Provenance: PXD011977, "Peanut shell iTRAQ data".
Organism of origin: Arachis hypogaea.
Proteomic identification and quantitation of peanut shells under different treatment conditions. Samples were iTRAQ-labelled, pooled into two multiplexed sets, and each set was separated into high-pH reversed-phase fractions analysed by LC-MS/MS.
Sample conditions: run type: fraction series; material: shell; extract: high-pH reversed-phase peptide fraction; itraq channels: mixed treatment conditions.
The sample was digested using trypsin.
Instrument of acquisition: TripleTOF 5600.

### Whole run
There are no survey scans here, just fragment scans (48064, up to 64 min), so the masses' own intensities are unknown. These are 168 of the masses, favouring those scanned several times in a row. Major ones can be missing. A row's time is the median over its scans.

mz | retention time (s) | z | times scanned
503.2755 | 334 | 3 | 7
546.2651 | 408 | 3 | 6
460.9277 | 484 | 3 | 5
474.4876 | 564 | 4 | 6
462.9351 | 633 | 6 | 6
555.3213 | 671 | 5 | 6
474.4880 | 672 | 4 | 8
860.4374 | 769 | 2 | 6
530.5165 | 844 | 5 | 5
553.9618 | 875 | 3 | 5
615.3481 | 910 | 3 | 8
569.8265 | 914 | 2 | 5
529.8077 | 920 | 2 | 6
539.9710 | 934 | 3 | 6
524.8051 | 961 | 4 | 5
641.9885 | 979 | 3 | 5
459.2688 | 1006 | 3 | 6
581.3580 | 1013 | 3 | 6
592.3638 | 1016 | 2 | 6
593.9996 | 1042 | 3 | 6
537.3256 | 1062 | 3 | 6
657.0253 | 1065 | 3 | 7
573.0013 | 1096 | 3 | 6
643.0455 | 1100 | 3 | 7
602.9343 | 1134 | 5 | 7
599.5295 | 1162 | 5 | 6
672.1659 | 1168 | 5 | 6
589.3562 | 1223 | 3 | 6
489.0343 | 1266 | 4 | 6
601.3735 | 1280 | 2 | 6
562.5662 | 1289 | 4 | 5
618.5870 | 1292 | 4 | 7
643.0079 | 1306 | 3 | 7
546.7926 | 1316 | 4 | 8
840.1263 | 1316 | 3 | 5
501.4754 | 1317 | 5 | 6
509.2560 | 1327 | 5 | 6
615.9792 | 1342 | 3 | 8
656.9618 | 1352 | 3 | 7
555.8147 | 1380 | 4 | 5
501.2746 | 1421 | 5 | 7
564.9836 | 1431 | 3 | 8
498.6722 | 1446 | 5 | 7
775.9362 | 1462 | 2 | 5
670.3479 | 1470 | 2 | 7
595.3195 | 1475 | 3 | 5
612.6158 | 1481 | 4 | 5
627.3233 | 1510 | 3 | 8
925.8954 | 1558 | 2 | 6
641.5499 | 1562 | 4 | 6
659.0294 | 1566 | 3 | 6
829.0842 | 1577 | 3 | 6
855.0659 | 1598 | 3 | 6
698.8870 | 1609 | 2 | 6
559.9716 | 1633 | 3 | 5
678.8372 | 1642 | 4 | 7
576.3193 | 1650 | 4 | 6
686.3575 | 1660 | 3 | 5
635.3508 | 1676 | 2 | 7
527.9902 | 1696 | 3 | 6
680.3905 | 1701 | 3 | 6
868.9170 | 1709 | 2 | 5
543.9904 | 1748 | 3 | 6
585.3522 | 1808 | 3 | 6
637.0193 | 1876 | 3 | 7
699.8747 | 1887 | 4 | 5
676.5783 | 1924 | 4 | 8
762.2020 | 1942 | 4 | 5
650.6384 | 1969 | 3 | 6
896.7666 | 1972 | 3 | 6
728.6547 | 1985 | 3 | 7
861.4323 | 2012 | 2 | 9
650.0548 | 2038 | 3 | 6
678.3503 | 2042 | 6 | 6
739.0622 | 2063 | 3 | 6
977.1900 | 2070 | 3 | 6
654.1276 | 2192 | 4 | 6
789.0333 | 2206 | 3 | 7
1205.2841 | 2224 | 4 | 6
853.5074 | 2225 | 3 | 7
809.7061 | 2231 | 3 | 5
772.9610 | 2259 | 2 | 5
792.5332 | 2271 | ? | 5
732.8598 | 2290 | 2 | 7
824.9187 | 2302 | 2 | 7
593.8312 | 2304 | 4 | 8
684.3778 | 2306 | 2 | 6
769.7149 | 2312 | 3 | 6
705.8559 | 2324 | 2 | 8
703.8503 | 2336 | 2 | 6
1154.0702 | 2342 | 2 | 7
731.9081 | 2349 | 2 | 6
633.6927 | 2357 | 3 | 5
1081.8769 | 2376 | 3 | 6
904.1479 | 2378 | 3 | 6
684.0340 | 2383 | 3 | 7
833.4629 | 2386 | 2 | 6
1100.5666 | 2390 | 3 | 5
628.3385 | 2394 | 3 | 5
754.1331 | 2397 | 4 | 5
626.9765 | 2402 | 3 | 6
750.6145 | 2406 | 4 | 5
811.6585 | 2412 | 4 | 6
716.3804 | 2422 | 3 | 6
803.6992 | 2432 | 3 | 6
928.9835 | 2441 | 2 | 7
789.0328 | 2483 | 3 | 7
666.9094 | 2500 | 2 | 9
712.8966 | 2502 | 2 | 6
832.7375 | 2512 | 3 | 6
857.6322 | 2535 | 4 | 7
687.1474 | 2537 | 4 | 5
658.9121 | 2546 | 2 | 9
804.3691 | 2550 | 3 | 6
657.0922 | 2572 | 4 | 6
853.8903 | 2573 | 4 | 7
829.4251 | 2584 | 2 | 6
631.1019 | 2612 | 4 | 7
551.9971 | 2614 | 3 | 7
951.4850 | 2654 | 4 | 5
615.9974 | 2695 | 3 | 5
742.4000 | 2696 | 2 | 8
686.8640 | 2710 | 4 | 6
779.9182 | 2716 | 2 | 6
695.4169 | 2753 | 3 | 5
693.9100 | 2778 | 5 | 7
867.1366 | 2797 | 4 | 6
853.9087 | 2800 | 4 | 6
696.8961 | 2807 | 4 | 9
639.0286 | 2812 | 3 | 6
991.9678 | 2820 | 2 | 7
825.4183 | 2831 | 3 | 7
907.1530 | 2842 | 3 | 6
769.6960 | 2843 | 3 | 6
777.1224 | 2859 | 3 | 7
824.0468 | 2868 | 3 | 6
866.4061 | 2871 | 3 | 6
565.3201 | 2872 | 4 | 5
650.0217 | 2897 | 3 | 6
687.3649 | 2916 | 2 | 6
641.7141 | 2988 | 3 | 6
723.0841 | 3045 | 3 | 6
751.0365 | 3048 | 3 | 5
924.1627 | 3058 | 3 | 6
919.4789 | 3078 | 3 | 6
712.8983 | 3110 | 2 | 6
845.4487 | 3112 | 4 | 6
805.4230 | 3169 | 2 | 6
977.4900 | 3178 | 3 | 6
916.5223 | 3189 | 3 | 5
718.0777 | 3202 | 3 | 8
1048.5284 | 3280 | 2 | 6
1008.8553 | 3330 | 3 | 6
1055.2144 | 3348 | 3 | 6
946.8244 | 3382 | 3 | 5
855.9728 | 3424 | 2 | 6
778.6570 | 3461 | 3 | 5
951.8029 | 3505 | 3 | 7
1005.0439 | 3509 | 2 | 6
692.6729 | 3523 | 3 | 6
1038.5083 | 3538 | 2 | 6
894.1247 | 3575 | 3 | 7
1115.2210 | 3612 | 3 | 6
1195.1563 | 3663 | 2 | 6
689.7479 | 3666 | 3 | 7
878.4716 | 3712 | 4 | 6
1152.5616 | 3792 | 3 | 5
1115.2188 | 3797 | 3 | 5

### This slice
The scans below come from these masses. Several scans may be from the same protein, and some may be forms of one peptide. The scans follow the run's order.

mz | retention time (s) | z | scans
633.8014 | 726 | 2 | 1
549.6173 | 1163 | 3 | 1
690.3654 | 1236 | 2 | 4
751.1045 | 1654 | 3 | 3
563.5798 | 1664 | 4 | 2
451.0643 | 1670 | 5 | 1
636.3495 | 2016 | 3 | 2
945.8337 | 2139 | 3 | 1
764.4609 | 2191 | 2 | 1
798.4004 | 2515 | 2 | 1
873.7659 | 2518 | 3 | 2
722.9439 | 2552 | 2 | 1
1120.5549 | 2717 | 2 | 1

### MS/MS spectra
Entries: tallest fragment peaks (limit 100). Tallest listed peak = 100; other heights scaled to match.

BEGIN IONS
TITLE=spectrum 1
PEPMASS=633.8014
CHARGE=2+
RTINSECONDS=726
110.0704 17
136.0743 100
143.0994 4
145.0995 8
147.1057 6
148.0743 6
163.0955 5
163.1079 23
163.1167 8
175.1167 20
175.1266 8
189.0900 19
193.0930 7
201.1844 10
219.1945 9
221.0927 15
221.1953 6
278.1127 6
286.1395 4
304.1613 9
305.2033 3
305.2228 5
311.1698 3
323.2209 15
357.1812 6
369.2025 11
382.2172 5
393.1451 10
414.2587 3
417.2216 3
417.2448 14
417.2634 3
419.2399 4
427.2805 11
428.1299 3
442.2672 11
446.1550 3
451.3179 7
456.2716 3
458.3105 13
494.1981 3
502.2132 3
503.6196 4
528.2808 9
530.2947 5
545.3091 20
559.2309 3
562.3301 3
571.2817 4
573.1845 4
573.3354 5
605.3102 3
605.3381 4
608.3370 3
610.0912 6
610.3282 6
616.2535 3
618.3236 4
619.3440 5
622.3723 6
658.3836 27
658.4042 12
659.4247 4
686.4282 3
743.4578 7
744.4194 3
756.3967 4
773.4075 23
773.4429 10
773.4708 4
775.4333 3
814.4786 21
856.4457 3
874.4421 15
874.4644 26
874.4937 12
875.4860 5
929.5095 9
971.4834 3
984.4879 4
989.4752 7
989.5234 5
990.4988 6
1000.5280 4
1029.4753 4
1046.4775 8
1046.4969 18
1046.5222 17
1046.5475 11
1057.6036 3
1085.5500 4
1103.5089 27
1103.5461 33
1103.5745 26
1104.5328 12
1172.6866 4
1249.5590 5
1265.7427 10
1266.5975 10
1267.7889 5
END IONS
Explained peaks:
| m/z | ion |
|---|---|
| 175.1167 | y1 |
| 304.1613 | y2 |
| 417.2448 | y3 |
| 545.3091 | y4 |
| 658.3836 | y5 |
| 773.4075 | y6 |
| 874.4644 | y7 |
| 989.4752 | y8 |
| 1046.5222 | y9 |
| 1103.5461 | y10 |
| 221.0927 | b2 |
| 278.1127 | b3 |
| 393.1451 | b4 |
| 528.2808 | y4-NH3 |
| 756.3967 | y6-NH3 |
| 856.4457 | y7-H2O |
| 971.4834 | y8-H2O |
| 1029.4753 | y9-NH3 |
| 1266.5975 | prec |
| 136.0743 | immonium Y |
Likeliest peptide: YGGDTDLQLER - 99%
Protein: Tubulin beta chain (Ahy_B02g060954, A0A445AJN6)

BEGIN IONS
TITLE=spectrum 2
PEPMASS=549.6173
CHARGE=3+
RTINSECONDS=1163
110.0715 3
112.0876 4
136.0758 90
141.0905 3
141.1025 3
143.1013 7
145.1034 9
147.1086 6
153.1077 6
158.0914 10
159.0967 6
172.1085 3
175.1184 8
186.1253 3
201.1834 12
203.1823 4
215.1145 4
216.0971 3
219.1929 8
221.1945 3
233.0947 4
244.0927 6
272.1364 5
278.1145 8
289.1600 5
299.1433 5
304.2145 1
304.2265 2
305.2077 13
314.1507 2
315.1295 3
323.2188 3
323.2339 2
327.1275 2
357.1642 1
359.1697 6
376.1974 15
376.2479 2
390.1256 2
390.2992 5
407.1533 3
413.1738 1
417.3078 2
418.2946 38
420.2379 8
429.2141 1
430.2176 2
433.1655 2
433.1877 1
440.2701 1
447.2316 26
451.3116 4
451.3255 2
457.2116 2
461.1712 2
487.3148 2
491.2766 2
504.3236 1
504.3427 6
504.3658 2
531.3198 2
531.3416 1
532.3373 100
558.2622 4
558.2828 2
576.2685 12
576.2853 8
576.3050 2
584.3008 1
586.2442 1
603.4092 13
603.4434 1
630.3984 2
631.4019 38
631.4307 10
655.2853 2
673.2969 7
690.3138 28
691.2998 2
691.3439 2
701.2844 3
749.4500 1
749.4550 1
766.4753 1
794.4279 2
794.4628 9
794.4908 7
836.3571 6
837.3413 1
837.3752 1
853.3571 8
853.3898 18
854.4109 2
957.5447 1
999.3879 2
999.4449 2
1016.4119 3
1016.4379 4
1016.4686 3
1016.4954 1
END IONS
Explained peaks:
| m/z | ion |
|---|---|
| 175.1184 | y1 |
| 289.1600 | y3 |
| 376.1974 | y4 |
| 447.2316 | y5 |
| 576.2685 | y6 |
| 690.3138 | y7 |
| 853.3898 | y8 |
| 1016.4379 | y9 |
| 558.2622 | y10++ |
| 418.2946 | b1 |
| 532.3373 | b2 |
| 631.4019 | b3 |
| 794.4628 | b4 |
| 957.5447 | b5 |
| 158.0914 | y1-NH3 |
| 215.1145 | y2-NH3 |
| 272.1364 | y3-NH3 |
| 359.1697 | y4-NH3 |
| 429.2141 | y5-H2O |
| 673.2969 | y7-NH3 |
| 836.3571 | y8-NH3 |
| 390.2992 | a1 |
| 504.3427 | a2 |
| 603.4092 | a3 |
| 766.4753 | a4 |
| 216.0971 | internal-ASG |
| 244.0927 | internal-NE |
| 278.1145 | internal-YN |
| 315.1295 | internal-NEA |
| 407.1533 | internal-YNE |
| 112.0876 | immonium R-NH3 |
| 136.0758 | immonium Y |
Likeliest peptide: (itraq8)-INVYYNEASGGR - 99%
Protein: a variant or close relative of Tubulin beta chain (Ahy_B02g060954, A0A445AJN6)

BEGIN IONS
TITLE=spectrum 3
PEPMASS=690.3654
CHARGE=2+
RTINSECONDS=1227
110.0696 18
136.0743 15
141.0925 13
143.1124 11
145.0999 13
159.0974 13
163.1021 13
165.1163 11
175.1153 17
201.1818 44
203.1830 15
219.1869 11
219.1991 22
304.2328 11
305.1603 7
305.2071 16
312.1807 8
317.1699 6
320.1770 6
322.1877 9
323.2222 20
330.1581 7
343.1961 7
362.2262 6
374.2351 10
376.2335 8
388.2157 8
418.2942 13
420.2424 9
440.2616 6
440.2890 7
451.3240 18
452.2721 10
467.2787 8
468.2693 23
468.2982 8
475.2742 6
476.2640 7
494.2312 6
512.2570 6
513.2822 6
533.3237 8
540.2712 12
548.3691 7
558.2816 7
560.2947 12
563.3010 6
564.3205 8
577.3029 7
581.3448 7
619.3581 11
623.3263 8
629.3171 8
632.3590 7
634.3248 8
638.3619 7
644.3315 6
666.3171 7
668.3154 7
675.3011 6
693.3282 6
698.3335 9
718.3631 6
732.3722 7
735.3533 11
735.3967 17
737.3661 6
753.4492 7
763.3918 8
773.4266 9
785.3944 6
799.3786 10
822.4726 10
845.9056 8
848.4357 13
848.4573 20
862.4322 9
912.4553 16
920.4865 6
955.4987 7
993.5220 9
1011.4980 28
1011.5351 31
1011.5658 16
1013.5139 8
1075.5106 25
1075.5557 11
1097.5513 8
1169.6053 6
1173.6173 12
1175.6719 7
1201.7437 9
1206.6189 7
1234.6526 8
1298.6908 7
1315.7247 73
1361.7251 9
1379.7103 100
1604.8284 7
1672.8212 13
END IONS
Explained peaks:
| m/z | ion |
|---|---|
| 322.1877 | y2 |
| 698.3335 | y6 |
| 799.3786 | y7 |
| 912.4553 | y8 |
| 468.2693 | b1 |
| 753.4492 | b4 |
| 305.1603 | y2-NH3 |
| 476.2640 | y4-CH4SO |
| 822.4726 | b5-H2O |
| 440.2890 | a1 |
| 136.0743 | immonium Y |
Likeliest peptide: (itraq8)-YLTASAM(ox)FR - 90%
Protein: Tubulin beta chain (Ahy_B02g060954, A0A445AJN6)

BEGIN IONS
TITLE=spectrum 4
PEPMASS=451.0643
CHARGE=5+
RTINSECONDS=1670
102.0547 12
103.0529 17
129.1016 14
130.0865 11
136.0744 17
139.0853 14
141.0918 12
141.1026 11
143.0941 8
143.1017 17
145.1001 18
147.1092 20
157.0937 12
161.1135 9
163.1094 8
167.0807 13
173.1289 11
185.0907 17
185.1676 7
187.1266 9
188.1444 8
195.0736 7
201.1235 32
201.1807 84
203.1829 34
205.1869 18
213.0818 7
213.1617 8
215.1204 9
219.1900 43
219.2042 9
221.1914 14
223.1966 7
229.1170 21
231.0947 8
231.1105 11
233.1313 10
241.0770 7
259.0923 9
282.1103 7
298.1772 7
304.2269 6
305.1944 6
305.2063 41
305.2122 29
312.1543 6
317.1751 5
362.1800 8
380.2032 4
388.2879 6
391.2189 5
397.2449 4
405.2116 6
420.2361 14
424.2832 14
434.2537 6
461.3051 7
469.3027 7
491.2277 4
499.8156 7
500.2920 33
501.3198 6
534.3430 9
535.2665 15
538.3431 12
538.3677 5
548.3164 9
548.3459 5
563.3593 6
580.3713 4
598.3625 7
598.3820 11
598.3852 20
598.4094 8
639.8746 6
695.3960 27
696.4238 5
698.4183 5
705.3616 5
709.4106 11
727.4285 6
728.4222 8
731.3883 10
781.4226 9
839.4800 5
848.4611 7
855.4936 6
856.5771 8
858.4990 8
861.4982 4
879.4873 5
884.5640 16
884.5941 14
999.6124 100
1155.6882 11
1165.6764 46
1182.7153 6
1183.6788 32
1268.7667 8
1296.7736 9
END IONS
Explained peaks:
| m/z | ion |
|---|---|
| 598.3852 | y2 |
| 727.4285 | y3 |
| 884.5941 | b2 |
| 999.6124 | b3 |
| 1183.6788 | b5 |
| 1296.7736 | b6 |
| 698.4183 | b7++ |
| 580.3713 | y2-H2O |
| 709.4106 | y3-H2O |
| 1165.6764 | b5-H2O |
| 639.8746 | b6-H2O++ |
| 424.2832 | a1 |
| 856.5771 | a2 |
| 1155.6882 | a5 |
| 298.1772 | internal-PSI |
| 397.2449 | internal-PSIV |
| 102.0547 | immonium E |
| 305.2122 | intact tag |
Likeliest peptide: (itraq8)-FK(itraq8)DPSIVEEFK(itraq8) - 99%
Protein: RanBD1 domain-containing protein (Ahy_A07g037366, A0A445CIJ3)

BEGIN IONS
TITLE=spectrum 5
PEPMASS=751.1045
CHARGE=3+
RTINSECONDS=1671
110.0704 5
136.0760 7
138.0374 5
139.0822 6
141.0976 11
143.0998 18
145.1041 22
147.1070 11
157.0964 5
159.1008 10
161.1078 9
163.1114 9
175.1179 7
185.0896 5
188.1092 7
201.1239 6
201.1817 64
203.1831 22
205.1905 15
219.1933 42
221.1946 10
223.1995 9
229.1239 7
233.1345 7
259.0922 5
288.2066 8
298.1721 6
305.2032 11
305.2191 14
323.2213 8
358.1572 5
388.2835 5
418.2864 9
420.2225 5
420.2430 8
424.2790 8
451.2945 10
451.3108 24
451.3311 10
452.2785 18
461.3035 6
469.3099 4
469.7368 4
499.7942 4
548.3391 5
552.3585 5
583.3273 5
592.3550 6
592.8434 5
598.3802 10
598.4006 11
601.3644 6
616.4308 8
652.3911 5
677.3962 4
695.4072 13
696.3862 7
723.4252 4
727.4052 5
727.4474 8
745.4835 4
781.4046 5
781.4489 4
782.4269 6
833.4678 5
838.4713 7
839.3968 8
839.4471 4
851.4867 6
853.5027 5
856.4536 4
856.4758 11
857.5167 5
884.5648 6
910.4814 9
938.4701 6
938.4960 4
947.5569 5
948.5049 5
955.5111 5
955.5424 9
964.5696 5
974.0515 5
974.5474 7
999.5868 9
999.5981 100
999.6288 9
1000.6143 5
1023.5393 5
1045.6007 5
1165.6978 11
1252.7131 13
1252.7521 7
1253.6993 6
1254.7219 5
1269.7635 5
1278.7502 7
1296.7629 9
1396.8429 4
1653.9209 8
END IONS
The same neutral mass as scan 4, at another charge and at about the same time. Shared peaks include scan 4's b3, b6 and y2.
Explained peaks:
| m/z | ion |
|---|---|
| 451.3108 | y1 |
| 598.3802 | y2 |
| 856.4758 | y4 |
| 955.5424 | y5 |
| 1252.7131 | y8 |
| 452.2785 | b1 |
| 884.5648 | b2 |
| 999.5981 | b3 |
| 592.3550 | b5++ |
| 1296.7629 | b6 |
| 1653.9209 | b9 |
| 838.4713 | y4-H2O |
| 839.4471 | y4-NH3 |
| 420.2225 | y4-NH3++ |
| 938.4960 | y5-NH3 |
| 1165.6978 | b5-H2O |
| 1278.7502 | b6-H2O |
| 424.2790 | a1 |
| 298.1721 | internal-PSI |
| 358.1572 | internal-VEE |
Likeliest peptide: (itraq8)-FK(itraq8)DPSIVEEFK(itraq8) - 99%
Protein: RanBD1 domain-containing protein (Ahy_A07g037366, A0A445CIJ3)

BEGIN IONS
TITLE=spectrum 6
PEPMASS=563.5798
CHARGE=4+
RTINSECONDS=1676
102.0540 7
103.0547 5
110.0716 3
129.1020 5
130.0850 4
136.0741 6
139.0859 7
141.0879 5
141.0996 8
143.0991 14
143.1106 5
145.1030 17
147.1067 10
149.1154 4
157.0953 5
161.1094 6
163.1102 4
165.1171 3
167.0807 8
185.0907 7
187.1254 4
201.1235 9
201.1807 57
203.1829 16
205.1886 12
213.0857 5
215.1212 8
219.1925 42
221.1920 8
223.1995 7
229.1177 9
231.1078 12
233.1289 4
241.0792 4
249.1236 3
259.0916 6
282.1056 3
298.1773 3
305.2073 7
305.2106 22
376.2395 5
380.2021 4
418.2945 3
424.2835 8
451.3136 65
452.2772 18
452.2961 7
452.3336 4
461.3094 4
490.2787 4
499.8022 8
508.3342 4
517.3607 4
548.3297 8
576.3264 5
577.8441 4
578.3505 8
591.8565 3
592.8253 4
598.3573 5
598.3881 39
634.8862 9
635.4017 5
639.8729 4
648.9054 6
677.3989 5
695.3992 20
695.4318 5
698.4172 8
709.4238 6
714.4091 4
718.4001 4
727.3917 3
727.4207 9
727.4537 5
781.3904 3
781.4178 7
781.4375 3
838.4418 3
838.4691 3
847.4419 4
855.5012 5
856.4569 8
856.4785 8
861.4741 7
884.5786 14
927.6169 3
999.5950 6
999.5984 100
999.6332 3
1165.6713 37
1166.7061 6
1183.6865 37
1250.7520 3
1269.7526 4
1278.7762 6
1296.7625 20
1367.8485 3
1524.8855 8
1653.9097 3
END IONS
The same neutral mass as scan 5, at another charge and at about the same time. Recurring here: scan 5's b1, b2, b3, b6, b9, y1, y2 and y4.
Explained peaks:
| m/z | ion |
|---|---|
| 451.3136 | y1 |
| 598.3881 | y2 |
| 727.4207 | y3 |
| 856.4785 | y4 |
| 452.2772 | b1 |
| 884.5786 | b2 |
| 999.5984 | b3 |
| 1183.6865 | b5 |
| 1296.7625 | b6 |
| 698.4172 | b7++ |
| 1524.8855 | b8 |
| 1653.9097 | b9 |
| 709.4238 | y3-H2O |
| 838.4691 | y4-H2O |
| 1165.6713 | b5-H2O |
| 1278.7762 | b6-H2O |
| 639.8729 | b6-H2O++ |
| 424.2835 | a1 |
| 102.0540 | immonium E |
| 305.2106 | intact tag |
Likeliest peptide: (itraq8)-FK(itraq8)DPSIVEEFK(itraq8) - 99%
Protein: RanBD1 domain-containing protein (Ahy_A07g037366, A0A445CIJ3)

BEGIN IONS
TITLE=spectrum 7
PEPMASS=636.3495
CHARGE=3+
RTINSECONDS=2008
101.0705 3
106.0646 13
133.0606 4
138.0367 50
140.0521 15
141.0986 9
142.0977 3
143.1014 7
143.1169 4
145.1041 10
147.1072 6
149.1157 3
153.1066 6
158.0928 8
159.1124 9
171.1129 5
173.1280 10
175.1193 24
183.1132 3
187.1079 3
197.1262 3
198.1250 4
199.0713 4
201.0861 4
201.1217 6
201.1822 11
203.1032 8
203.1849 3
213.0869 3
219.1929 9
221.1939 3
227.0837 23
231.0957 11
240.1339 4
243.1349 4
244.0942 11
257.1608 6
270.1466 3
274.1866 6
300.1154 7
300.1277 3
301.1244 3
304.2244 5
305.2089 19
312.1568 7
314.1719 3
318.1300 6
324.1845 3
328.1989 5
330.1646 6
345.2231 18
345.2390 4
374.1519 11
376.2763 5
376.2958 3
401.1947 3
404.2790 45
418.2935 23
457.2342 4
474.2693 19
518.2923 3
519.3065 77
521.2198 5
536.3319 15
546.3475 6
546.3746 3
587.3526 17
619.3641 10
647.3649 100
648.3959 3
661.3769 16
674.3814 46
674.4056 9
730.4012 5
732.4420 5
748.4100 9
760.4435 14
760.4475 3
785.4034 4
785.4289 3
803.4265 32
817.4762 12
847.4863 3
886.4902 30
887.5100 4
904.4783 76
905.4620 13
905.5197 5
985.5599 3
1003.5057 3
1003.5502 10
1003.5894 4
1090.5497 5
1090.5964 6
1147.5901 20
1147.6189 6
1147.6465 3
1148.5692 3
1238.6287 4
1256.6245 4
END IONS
Explained peaks: -
Likeliest peptide: unidentified

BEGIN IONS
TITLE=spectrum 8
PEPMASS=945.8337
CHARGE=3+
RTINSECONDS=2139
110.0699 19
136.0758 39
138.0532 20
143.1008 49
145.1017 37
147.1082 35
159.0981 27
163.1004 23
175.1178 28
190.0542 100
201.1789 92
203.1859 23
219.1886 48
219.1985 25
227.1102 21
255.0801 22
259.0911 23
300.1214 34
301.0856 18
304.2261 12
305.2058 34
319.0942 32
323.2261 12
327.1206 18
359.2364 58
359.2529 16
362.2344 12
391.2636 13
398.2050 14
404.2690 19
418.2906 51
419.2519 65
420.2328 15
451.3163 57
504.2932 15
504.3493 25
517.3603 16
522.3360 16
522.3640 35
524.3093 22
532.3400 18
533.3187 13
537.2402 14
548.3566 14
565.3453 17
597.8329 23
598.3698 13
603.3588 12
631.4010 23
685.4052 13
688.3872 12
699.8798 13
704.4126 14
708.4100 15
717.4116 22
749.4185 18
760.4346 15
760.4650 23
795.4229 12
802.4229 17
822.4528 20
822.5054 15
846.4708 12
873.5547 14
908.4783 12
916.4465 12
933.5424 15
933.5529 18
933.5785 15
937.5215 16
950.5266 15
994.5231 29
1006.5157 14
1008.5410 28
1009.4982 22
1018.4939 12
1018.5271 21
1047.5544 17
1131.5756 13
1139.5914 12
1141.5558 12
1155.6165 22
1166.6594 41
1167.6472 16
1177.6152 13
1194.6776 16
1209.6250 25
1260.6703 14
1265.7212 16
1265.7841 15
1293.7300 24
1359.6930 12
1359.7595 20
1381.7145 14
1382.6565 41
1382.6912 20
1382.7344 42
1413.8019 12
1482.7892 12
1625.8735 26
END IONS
Explained peaks:
| m/z | ion |
|---|---|
| 451.3163 | y1 |
| 522.3640 | y2 |
| 937.5215 | y5 |
| 994.5231 | y6 |
| 1209.6250 | y9 |
| 418.2906 | b1 |
| 933.5424 | b5 |
| 1194.6776 | b7 |
| 597.8329 | b7++ |
| 1293.7300 | b8 |
| 749.4185 | b10++ |
| 1625.8735 | b11 |
| 504.3493 | y2-H2O |
| 1177.6152 | b7-NH3 |
| 1166.6594 | a7 |
Likeliest peptide: (itraq8)-IFRPDNFVFGQSGAGN(deam)NWAK(itraq8) as its M+1 isotope - 60% / another sequence or form - 40%
Protein: Tubulin beta chain (Ahy_B02g060954, A0A445AJN6), if the peptide is right

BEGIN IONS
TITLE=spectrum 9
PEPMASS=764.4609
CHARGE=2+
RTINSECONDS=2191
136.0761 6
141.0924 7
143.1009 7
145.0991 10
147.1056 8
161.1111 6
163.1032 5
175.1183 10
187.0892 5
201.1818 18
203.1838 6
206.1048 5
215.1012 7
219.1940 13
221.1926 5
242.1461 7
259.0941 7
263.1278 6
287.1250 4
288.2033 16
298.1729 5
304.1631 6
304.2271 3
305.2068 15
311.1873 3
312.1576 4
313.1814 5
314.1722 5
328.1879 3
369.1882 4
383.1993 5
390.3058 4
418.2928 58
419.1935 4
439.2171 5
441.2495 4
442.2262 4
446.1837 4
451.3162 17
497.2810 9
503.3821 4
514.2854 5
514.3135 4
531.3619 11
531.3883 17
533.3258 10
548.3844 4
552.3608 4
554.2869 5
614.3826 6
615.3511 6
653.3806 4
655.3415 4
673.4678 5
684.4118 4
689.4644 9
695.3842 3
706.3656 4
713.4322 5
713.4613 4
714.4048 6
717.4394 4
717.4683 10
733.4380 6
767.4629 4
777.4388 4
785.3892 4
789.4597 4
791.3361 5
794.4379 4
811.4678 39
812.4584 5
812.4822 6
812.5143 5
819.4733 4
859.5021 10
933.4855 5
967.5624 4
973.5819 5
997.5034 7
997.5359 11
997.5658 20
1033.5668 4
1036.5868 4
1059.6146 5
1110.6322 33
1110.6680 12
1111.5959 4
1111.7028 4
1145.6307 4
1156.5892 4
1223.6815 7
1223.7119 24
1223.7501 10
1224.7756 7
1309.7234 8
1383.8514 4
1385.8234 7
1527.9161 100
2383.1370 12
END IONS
Explained peaks:
| m/z | ion |
|---|---|
| 175.1183 | y1 |
| 288.2033 | y2 |
| 615.3511 | y5 |
| 714.4048 | y6 |
| 811.4678 | y7 |
| 997.5359 | y8 |
| 1110.6322 | y9 |
| 418.2928 | b1 |
| 531.3883 | b2 |
| 717.4683 | b3 |
| 1111.7028 | b7 |
| 497.2810 | y4-NH3 |
| 794.4379 | y7-NH3 |
| 390.3058 | a1 |
| 503.3821 | a2 |
| 689.4644 | a3 |
| 1527.9161 | prec |
Likeliest peptide: (itraq8)-ILWPVTPEIR - 99%
Protein: Insulin-degrading enzyme-like 1, peroxisomal (Ahy_B06g080261, A0A444YHM6)

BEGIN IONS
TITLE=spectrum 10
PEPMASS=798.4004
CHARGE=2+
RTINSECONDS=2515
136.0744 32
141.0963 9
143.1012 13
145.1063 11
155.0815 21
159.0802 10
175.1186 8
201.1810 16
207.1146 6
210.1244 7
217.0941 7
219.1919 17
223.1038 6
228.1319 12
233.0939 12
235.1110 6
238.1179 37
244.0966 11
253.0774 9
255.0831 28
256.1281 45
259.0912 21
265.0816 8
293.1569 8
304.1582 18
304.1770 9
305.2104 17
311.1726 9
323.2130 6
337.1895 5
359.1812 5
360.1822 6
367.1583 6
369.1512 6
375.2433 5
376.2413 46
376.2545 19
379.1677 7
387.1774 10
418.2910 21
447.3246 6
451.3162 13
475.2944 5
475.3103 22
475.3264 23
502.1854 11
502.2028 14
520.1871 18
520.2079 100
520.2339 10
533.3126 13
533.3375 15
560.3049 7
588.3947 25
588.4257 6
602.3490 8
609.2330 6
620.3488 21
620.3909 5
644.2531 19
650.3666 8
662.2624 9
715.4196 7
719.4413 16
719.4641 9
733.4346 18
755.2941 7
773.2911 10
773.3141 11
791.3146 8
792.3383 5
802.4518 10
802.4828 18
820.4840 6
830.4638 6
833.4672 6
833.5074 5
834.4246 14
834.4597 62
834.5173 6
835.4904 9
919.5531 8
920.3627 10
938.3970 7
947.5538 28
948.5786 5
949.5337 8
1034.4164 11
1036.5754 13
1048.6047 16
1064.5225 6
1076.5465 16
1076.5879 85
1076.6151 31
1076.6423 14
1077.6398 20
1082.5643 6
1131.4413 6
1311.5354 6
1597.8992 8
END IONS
Explained peaks:
| m/z | ion |
|---|---|
| 265.0816 | y2 |
| 520.2079 | y5 |
| 376.2545 | b1 |
| 475.3103 | b2 |
| 588.3947 | b3 |
| 719.4413 | b4 |
| 834.4597 | b5 |
| 947.5538 | b6 |
| 1076.5879 | b7 |
| 502.2028 | y5-H2O |
| 447.3246 | a2 |
| 919.5531 | a6 |
| 238.1179 | internal-PGT-H2O |
| 256.1281 | internal-PGT |
| 305.2104 | intact tag |
Likeliest peptide: (itraq8)-AVLMDLEPGTMD - 99%
Protein: Tubulin beta chain (Ahy_B02g060954, A0A445AJN6)

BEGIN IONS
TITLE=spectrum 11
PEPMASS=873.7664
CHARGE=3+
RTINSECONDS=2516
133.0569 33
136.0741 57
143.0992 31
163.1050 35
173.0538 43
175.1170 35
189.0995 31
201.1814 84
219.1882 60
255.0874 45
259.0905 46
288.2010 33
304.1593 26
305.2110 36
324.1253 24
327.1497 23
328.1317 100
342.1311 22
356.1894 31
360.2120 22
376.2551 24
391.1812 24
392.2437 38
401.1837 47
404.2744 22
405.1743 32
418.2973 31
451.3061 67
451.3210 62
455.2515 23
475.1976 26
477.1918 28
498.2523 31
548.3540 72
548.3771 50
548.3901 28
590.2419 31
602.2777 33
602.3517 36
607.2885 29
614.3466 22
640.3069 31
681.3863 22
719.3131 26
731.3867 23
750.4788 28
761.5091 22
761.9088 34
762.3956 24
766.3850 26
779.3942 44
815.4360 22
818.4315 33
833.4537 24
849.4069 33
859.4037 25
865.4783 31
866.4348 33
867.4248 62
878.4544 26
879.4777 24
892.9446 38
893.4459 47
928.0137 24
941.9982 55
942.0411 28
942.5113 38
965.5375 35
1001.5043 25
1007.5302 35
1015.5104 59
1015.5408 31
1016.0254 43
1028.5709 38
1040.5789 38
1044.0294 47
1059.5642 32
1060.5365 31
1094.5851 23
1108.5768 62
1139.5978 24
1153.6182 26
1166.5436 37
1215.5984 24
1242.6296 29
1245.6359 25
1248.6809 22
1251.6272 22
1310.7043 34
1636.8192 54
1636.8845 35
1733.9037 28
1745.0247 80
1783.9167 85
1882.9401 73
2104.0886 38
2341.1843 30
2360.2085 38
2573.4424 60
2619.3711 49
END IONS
Explained peaks:
| m/z | ion |
|---|---|
| 405.1743 | y5 |
| 590.2419 | y7 |
| 392.2437 | b1 |
| 766.3850 | b5 |
| 1007.5302 | b7 |
| 1310.7043 | b9 |
| 761.9088 | b11++ |
| 1636.8192 | b12 |
| 1783.9167 | b13 |
| 1882.9401 | b14 |
| 941.9982 | b14++ |
| 1015.5104 | b15++ |
| 1044.0294 | b16++ |
| 1215.5984 | b20++ |
| 173.0538 | y2-NH3 |
| 719.3131 | y8-H2O |
| 2341.1843 | b19-H2O |
| 136.0741 | immonium Y |
| 305.2110 | intact tag |
Likeliest peptide: (itraq8)-SGPYGQIFRPDNFVFGQSGAGN - 98%
Protein: Tubulin beta chain (Ahy_B02g060954, A0A445AJN6)

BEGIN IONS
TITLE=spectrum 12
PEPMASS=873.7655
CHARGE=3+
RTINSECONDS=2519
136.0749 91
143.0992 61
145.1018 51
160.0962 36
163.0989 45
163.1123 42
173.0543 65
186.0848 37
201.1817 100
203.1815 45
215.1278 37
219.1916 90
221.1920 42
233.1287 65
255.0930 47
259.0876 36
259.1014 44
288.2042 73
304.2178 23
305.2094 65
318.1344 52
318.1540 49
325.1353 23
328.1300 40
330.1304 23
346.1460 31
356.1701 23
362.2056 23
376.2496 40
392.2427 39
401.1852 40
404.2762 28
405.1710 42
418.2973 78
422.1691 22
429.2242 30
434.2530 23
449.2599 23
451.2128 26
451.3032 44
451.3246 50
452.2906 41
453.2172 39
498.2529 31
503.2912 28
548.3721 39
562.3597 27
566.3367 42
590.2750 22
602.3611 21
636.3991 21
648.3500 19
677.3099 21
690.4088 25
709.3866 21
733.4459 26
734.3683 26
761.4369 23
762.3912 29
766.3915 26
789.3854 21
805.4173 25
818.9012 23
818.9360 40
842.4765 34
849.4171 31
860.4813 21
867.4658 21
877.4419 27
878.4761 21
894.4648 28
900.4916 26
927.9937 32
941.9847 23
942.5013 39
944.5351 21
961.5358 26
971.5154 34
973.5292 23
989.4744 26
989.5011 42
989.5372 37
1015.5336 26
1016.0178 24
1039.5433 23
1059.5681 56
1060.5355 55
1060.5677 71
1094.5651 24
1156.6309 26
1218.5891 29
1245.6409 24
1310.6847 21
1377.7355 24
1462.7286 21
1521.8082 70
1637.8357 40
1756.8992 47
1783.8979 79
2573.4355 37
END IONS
Same precursor as scan 11 and at about the same time. Recurring here: scan 11's b1, b5, b13, b14++, b15++ and y5.
Explained peaks:
| m/z | ion |
|---|---|
| 405.1710 | y5 |
| 392.2427 | b1 |
| 449.2599 | b2 |
| 709.3866 | b4 |
| 766.3915 | b5 |
| 894.4648 | b6 |
| 818.9360 | b12++ |
| 1783.8979 | b13 |
| 941.9847 | b14++ |
| 1015.5336 | b15++ |
| 173.0543 | y2-NH3 |
| 877.4419 | b6-NH3 |
| 989.5372 | b7-H2O |
| 136.0749 | immonium Y |
| 305.2094 | intact tag |
Likeliest peptide: (itraq8)-SGPYGQIFRPDNFVFGQSGAGN - 90%
Protein: Tubulin beta chain (Ahy_B02g060954, A0A445AJN6)

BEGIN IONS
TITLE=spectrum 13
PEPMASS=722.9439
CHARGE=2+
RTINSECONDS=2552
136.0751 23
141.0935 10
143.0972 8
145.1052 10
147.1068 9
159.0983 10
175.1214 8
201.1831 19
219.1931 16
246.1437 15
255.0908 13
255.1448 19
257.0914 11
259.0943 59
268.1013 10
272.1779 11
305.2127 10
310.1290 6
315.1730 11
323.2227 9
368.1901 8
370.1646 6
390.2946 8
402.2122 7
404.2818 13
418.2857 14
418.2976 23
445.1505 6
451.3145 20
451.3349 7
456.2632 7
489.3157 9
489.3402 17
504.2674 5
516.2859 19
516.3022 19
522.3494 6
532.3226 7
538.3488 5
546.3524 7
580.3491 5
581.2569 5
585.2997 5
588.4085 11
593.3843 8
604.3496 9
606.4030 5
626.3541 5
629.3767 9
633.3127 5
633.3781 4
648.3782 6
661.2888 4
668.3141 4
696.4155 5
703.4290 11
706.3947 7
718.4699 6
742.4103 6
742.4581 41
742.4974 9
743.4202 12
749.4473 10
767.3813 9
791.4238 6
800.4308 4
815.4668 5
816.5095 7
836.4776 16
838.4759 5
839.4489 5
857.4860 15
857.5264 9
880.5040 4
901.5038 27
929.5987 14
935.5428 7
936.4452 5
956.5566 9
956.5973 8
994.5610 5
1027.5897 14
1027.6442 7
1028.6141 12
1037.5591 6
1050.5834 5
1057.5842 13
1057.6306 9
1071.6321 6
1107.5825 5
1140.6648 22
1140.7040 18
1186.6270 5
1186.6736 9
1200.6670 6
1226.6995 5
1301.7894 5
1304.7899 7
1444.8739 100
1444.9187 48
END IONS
Explained peaks:
| m/z | ion |
|---|---|
| 175.1214 | y1 |
| 516.2859 | y4 |
| 629.3767 | y5 |
| 742.4581 | y6 |
| 857.4860 | y7 |
| 956.5566 | y8 |
| 1027.5897 | y9 |
| 418.2976 | b1 |
| 489.3402 | b2 |
| 588.4085 | b3 |
| 703.4290 | b4 |
| 816.5095 | b5 |
| 929.5987 | b6 |
| 255.1448 | y2-NH3 |
| 402.2122 | y3-NH3 |
| 390.2946 | a1 |
| 1444.8739 | prec |
| 305.2127 | intact tag |
Likeliest peptide: (itraq8)-LAVN(deam)LIPFPR - 99%
Protein: Tubulin beta chain (Ahy_B02g060954, A0A445AJN6)

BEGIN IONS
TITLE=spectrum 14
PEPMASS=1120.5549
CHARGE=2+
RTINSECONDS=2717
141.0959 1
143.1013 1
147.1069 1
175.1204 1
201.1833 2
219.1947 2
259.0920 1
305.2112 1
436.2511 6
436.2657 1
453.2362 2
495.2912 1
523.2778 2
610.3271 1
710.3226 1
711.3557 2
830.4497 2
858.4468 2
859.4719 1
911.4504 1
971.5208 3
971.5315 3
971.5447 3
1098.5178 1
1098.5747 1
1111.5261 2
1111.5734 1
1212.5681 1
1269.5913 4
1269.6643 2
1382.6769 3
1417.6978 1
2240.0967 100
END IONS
Explained peaks:
| m/z | ion |
|---|---|
| 175.1204 | y1 |
| 453.2362 | y3 |
| 710.3226 | y5 |
| 1098.5178 | y9 |
| 1212.5681 | y10 |
| 1269.5913 | y11 |
| 1382.6769 | y12 |
| 436.2511 | b1 |
| 523.2778 | b2 |
| 610.3271 | b3 |
| 711.3557 | b4 |
| 858.4468 | b5 |
| 971.5208 | b6 |
| 1417.6978 | b11 |
| 495.2912 | a2 |
| 1111.5261 | prec-H2O++ |
| 2240.0967 | prec |
| 305.2112 | intact tag |
Likeliest peptide: (itraq8)-MSSTFIGNSTSIQEMFR - 90%

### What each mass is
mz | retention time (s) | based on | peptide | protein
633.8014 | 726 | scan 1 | YGGDTDLQLER | Tubulin beta chain (A0A445AJN6)
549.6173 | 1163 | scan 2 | (itraq8)-INVYYNEASGGR | a variant or close relative of Tubulin beta chain (A0A445AJN6)
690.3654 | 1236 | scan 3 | (itraq8)-YLTASAM(ox)FR | Tubulin beta chain (A0A445AJN6)
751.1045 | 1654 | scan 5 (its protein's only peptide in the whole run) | (itraq8)-FK(itraq8)DPSIVEEFK(itraq8) | RanBD1 domain-containing protein (A0A445CIJ3) (rests on one peptide)
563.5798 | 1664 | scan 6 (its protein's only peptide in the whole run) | (itraq8)-FK(itraq8)DPSIVEEFK(itraq8) | RanBD1 domain-containing protein (A0A445CIJ3) (rests on one peptide)
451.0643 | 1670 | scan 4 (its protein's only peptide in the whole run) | (itraq8)-FK(itraq8)DPSIVEEFK(itraq8) | RanBD1 domain-containing protein (A0A445CIJ3) (rests on one peptide)
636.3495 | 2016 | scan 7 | unlabelled | -
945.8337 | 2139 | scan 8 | (itraq8)-IFRPDNFVFGQSGAGN(deam)NWAK(itraq8) as its M+1 isotope (uncertain) | Tubulin beta chain (A0A445AJN6), if the peptide is right
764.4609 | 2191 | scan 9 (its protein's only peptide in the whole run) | (itraq8)-ILWPVTPEIR | Insulin-degrading enzyme-like 1, peroxisomal (A0A444YHM6) (rests on one peptide)
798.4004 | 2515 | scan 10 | (itraq8)-AVLMDLEPGTMD | Tubulin beta chain (A0A445AJN6)
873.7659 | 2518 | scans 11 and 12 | (itraq8)-SGPYGQIFRPDNFVFGQSGAGN | Tubulin beta chain (A0A445AJN6)
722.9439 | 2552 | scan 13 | (itraq8)-LAVN(deam)LIPFPR | Tubulin beta chain (A0A445AJN6)
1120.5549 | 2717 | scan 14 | (itraq8)-MSSTFIGNSTSIQEMFR | -

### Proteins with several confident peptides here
- Scans 1, 2, 3, 10, 11, 12 and 13: 6 peptides of Tubulin beta chain (Ahy_B02g060954, A0A445AJN6) or of its close relatives. Scan 8 may belong here too.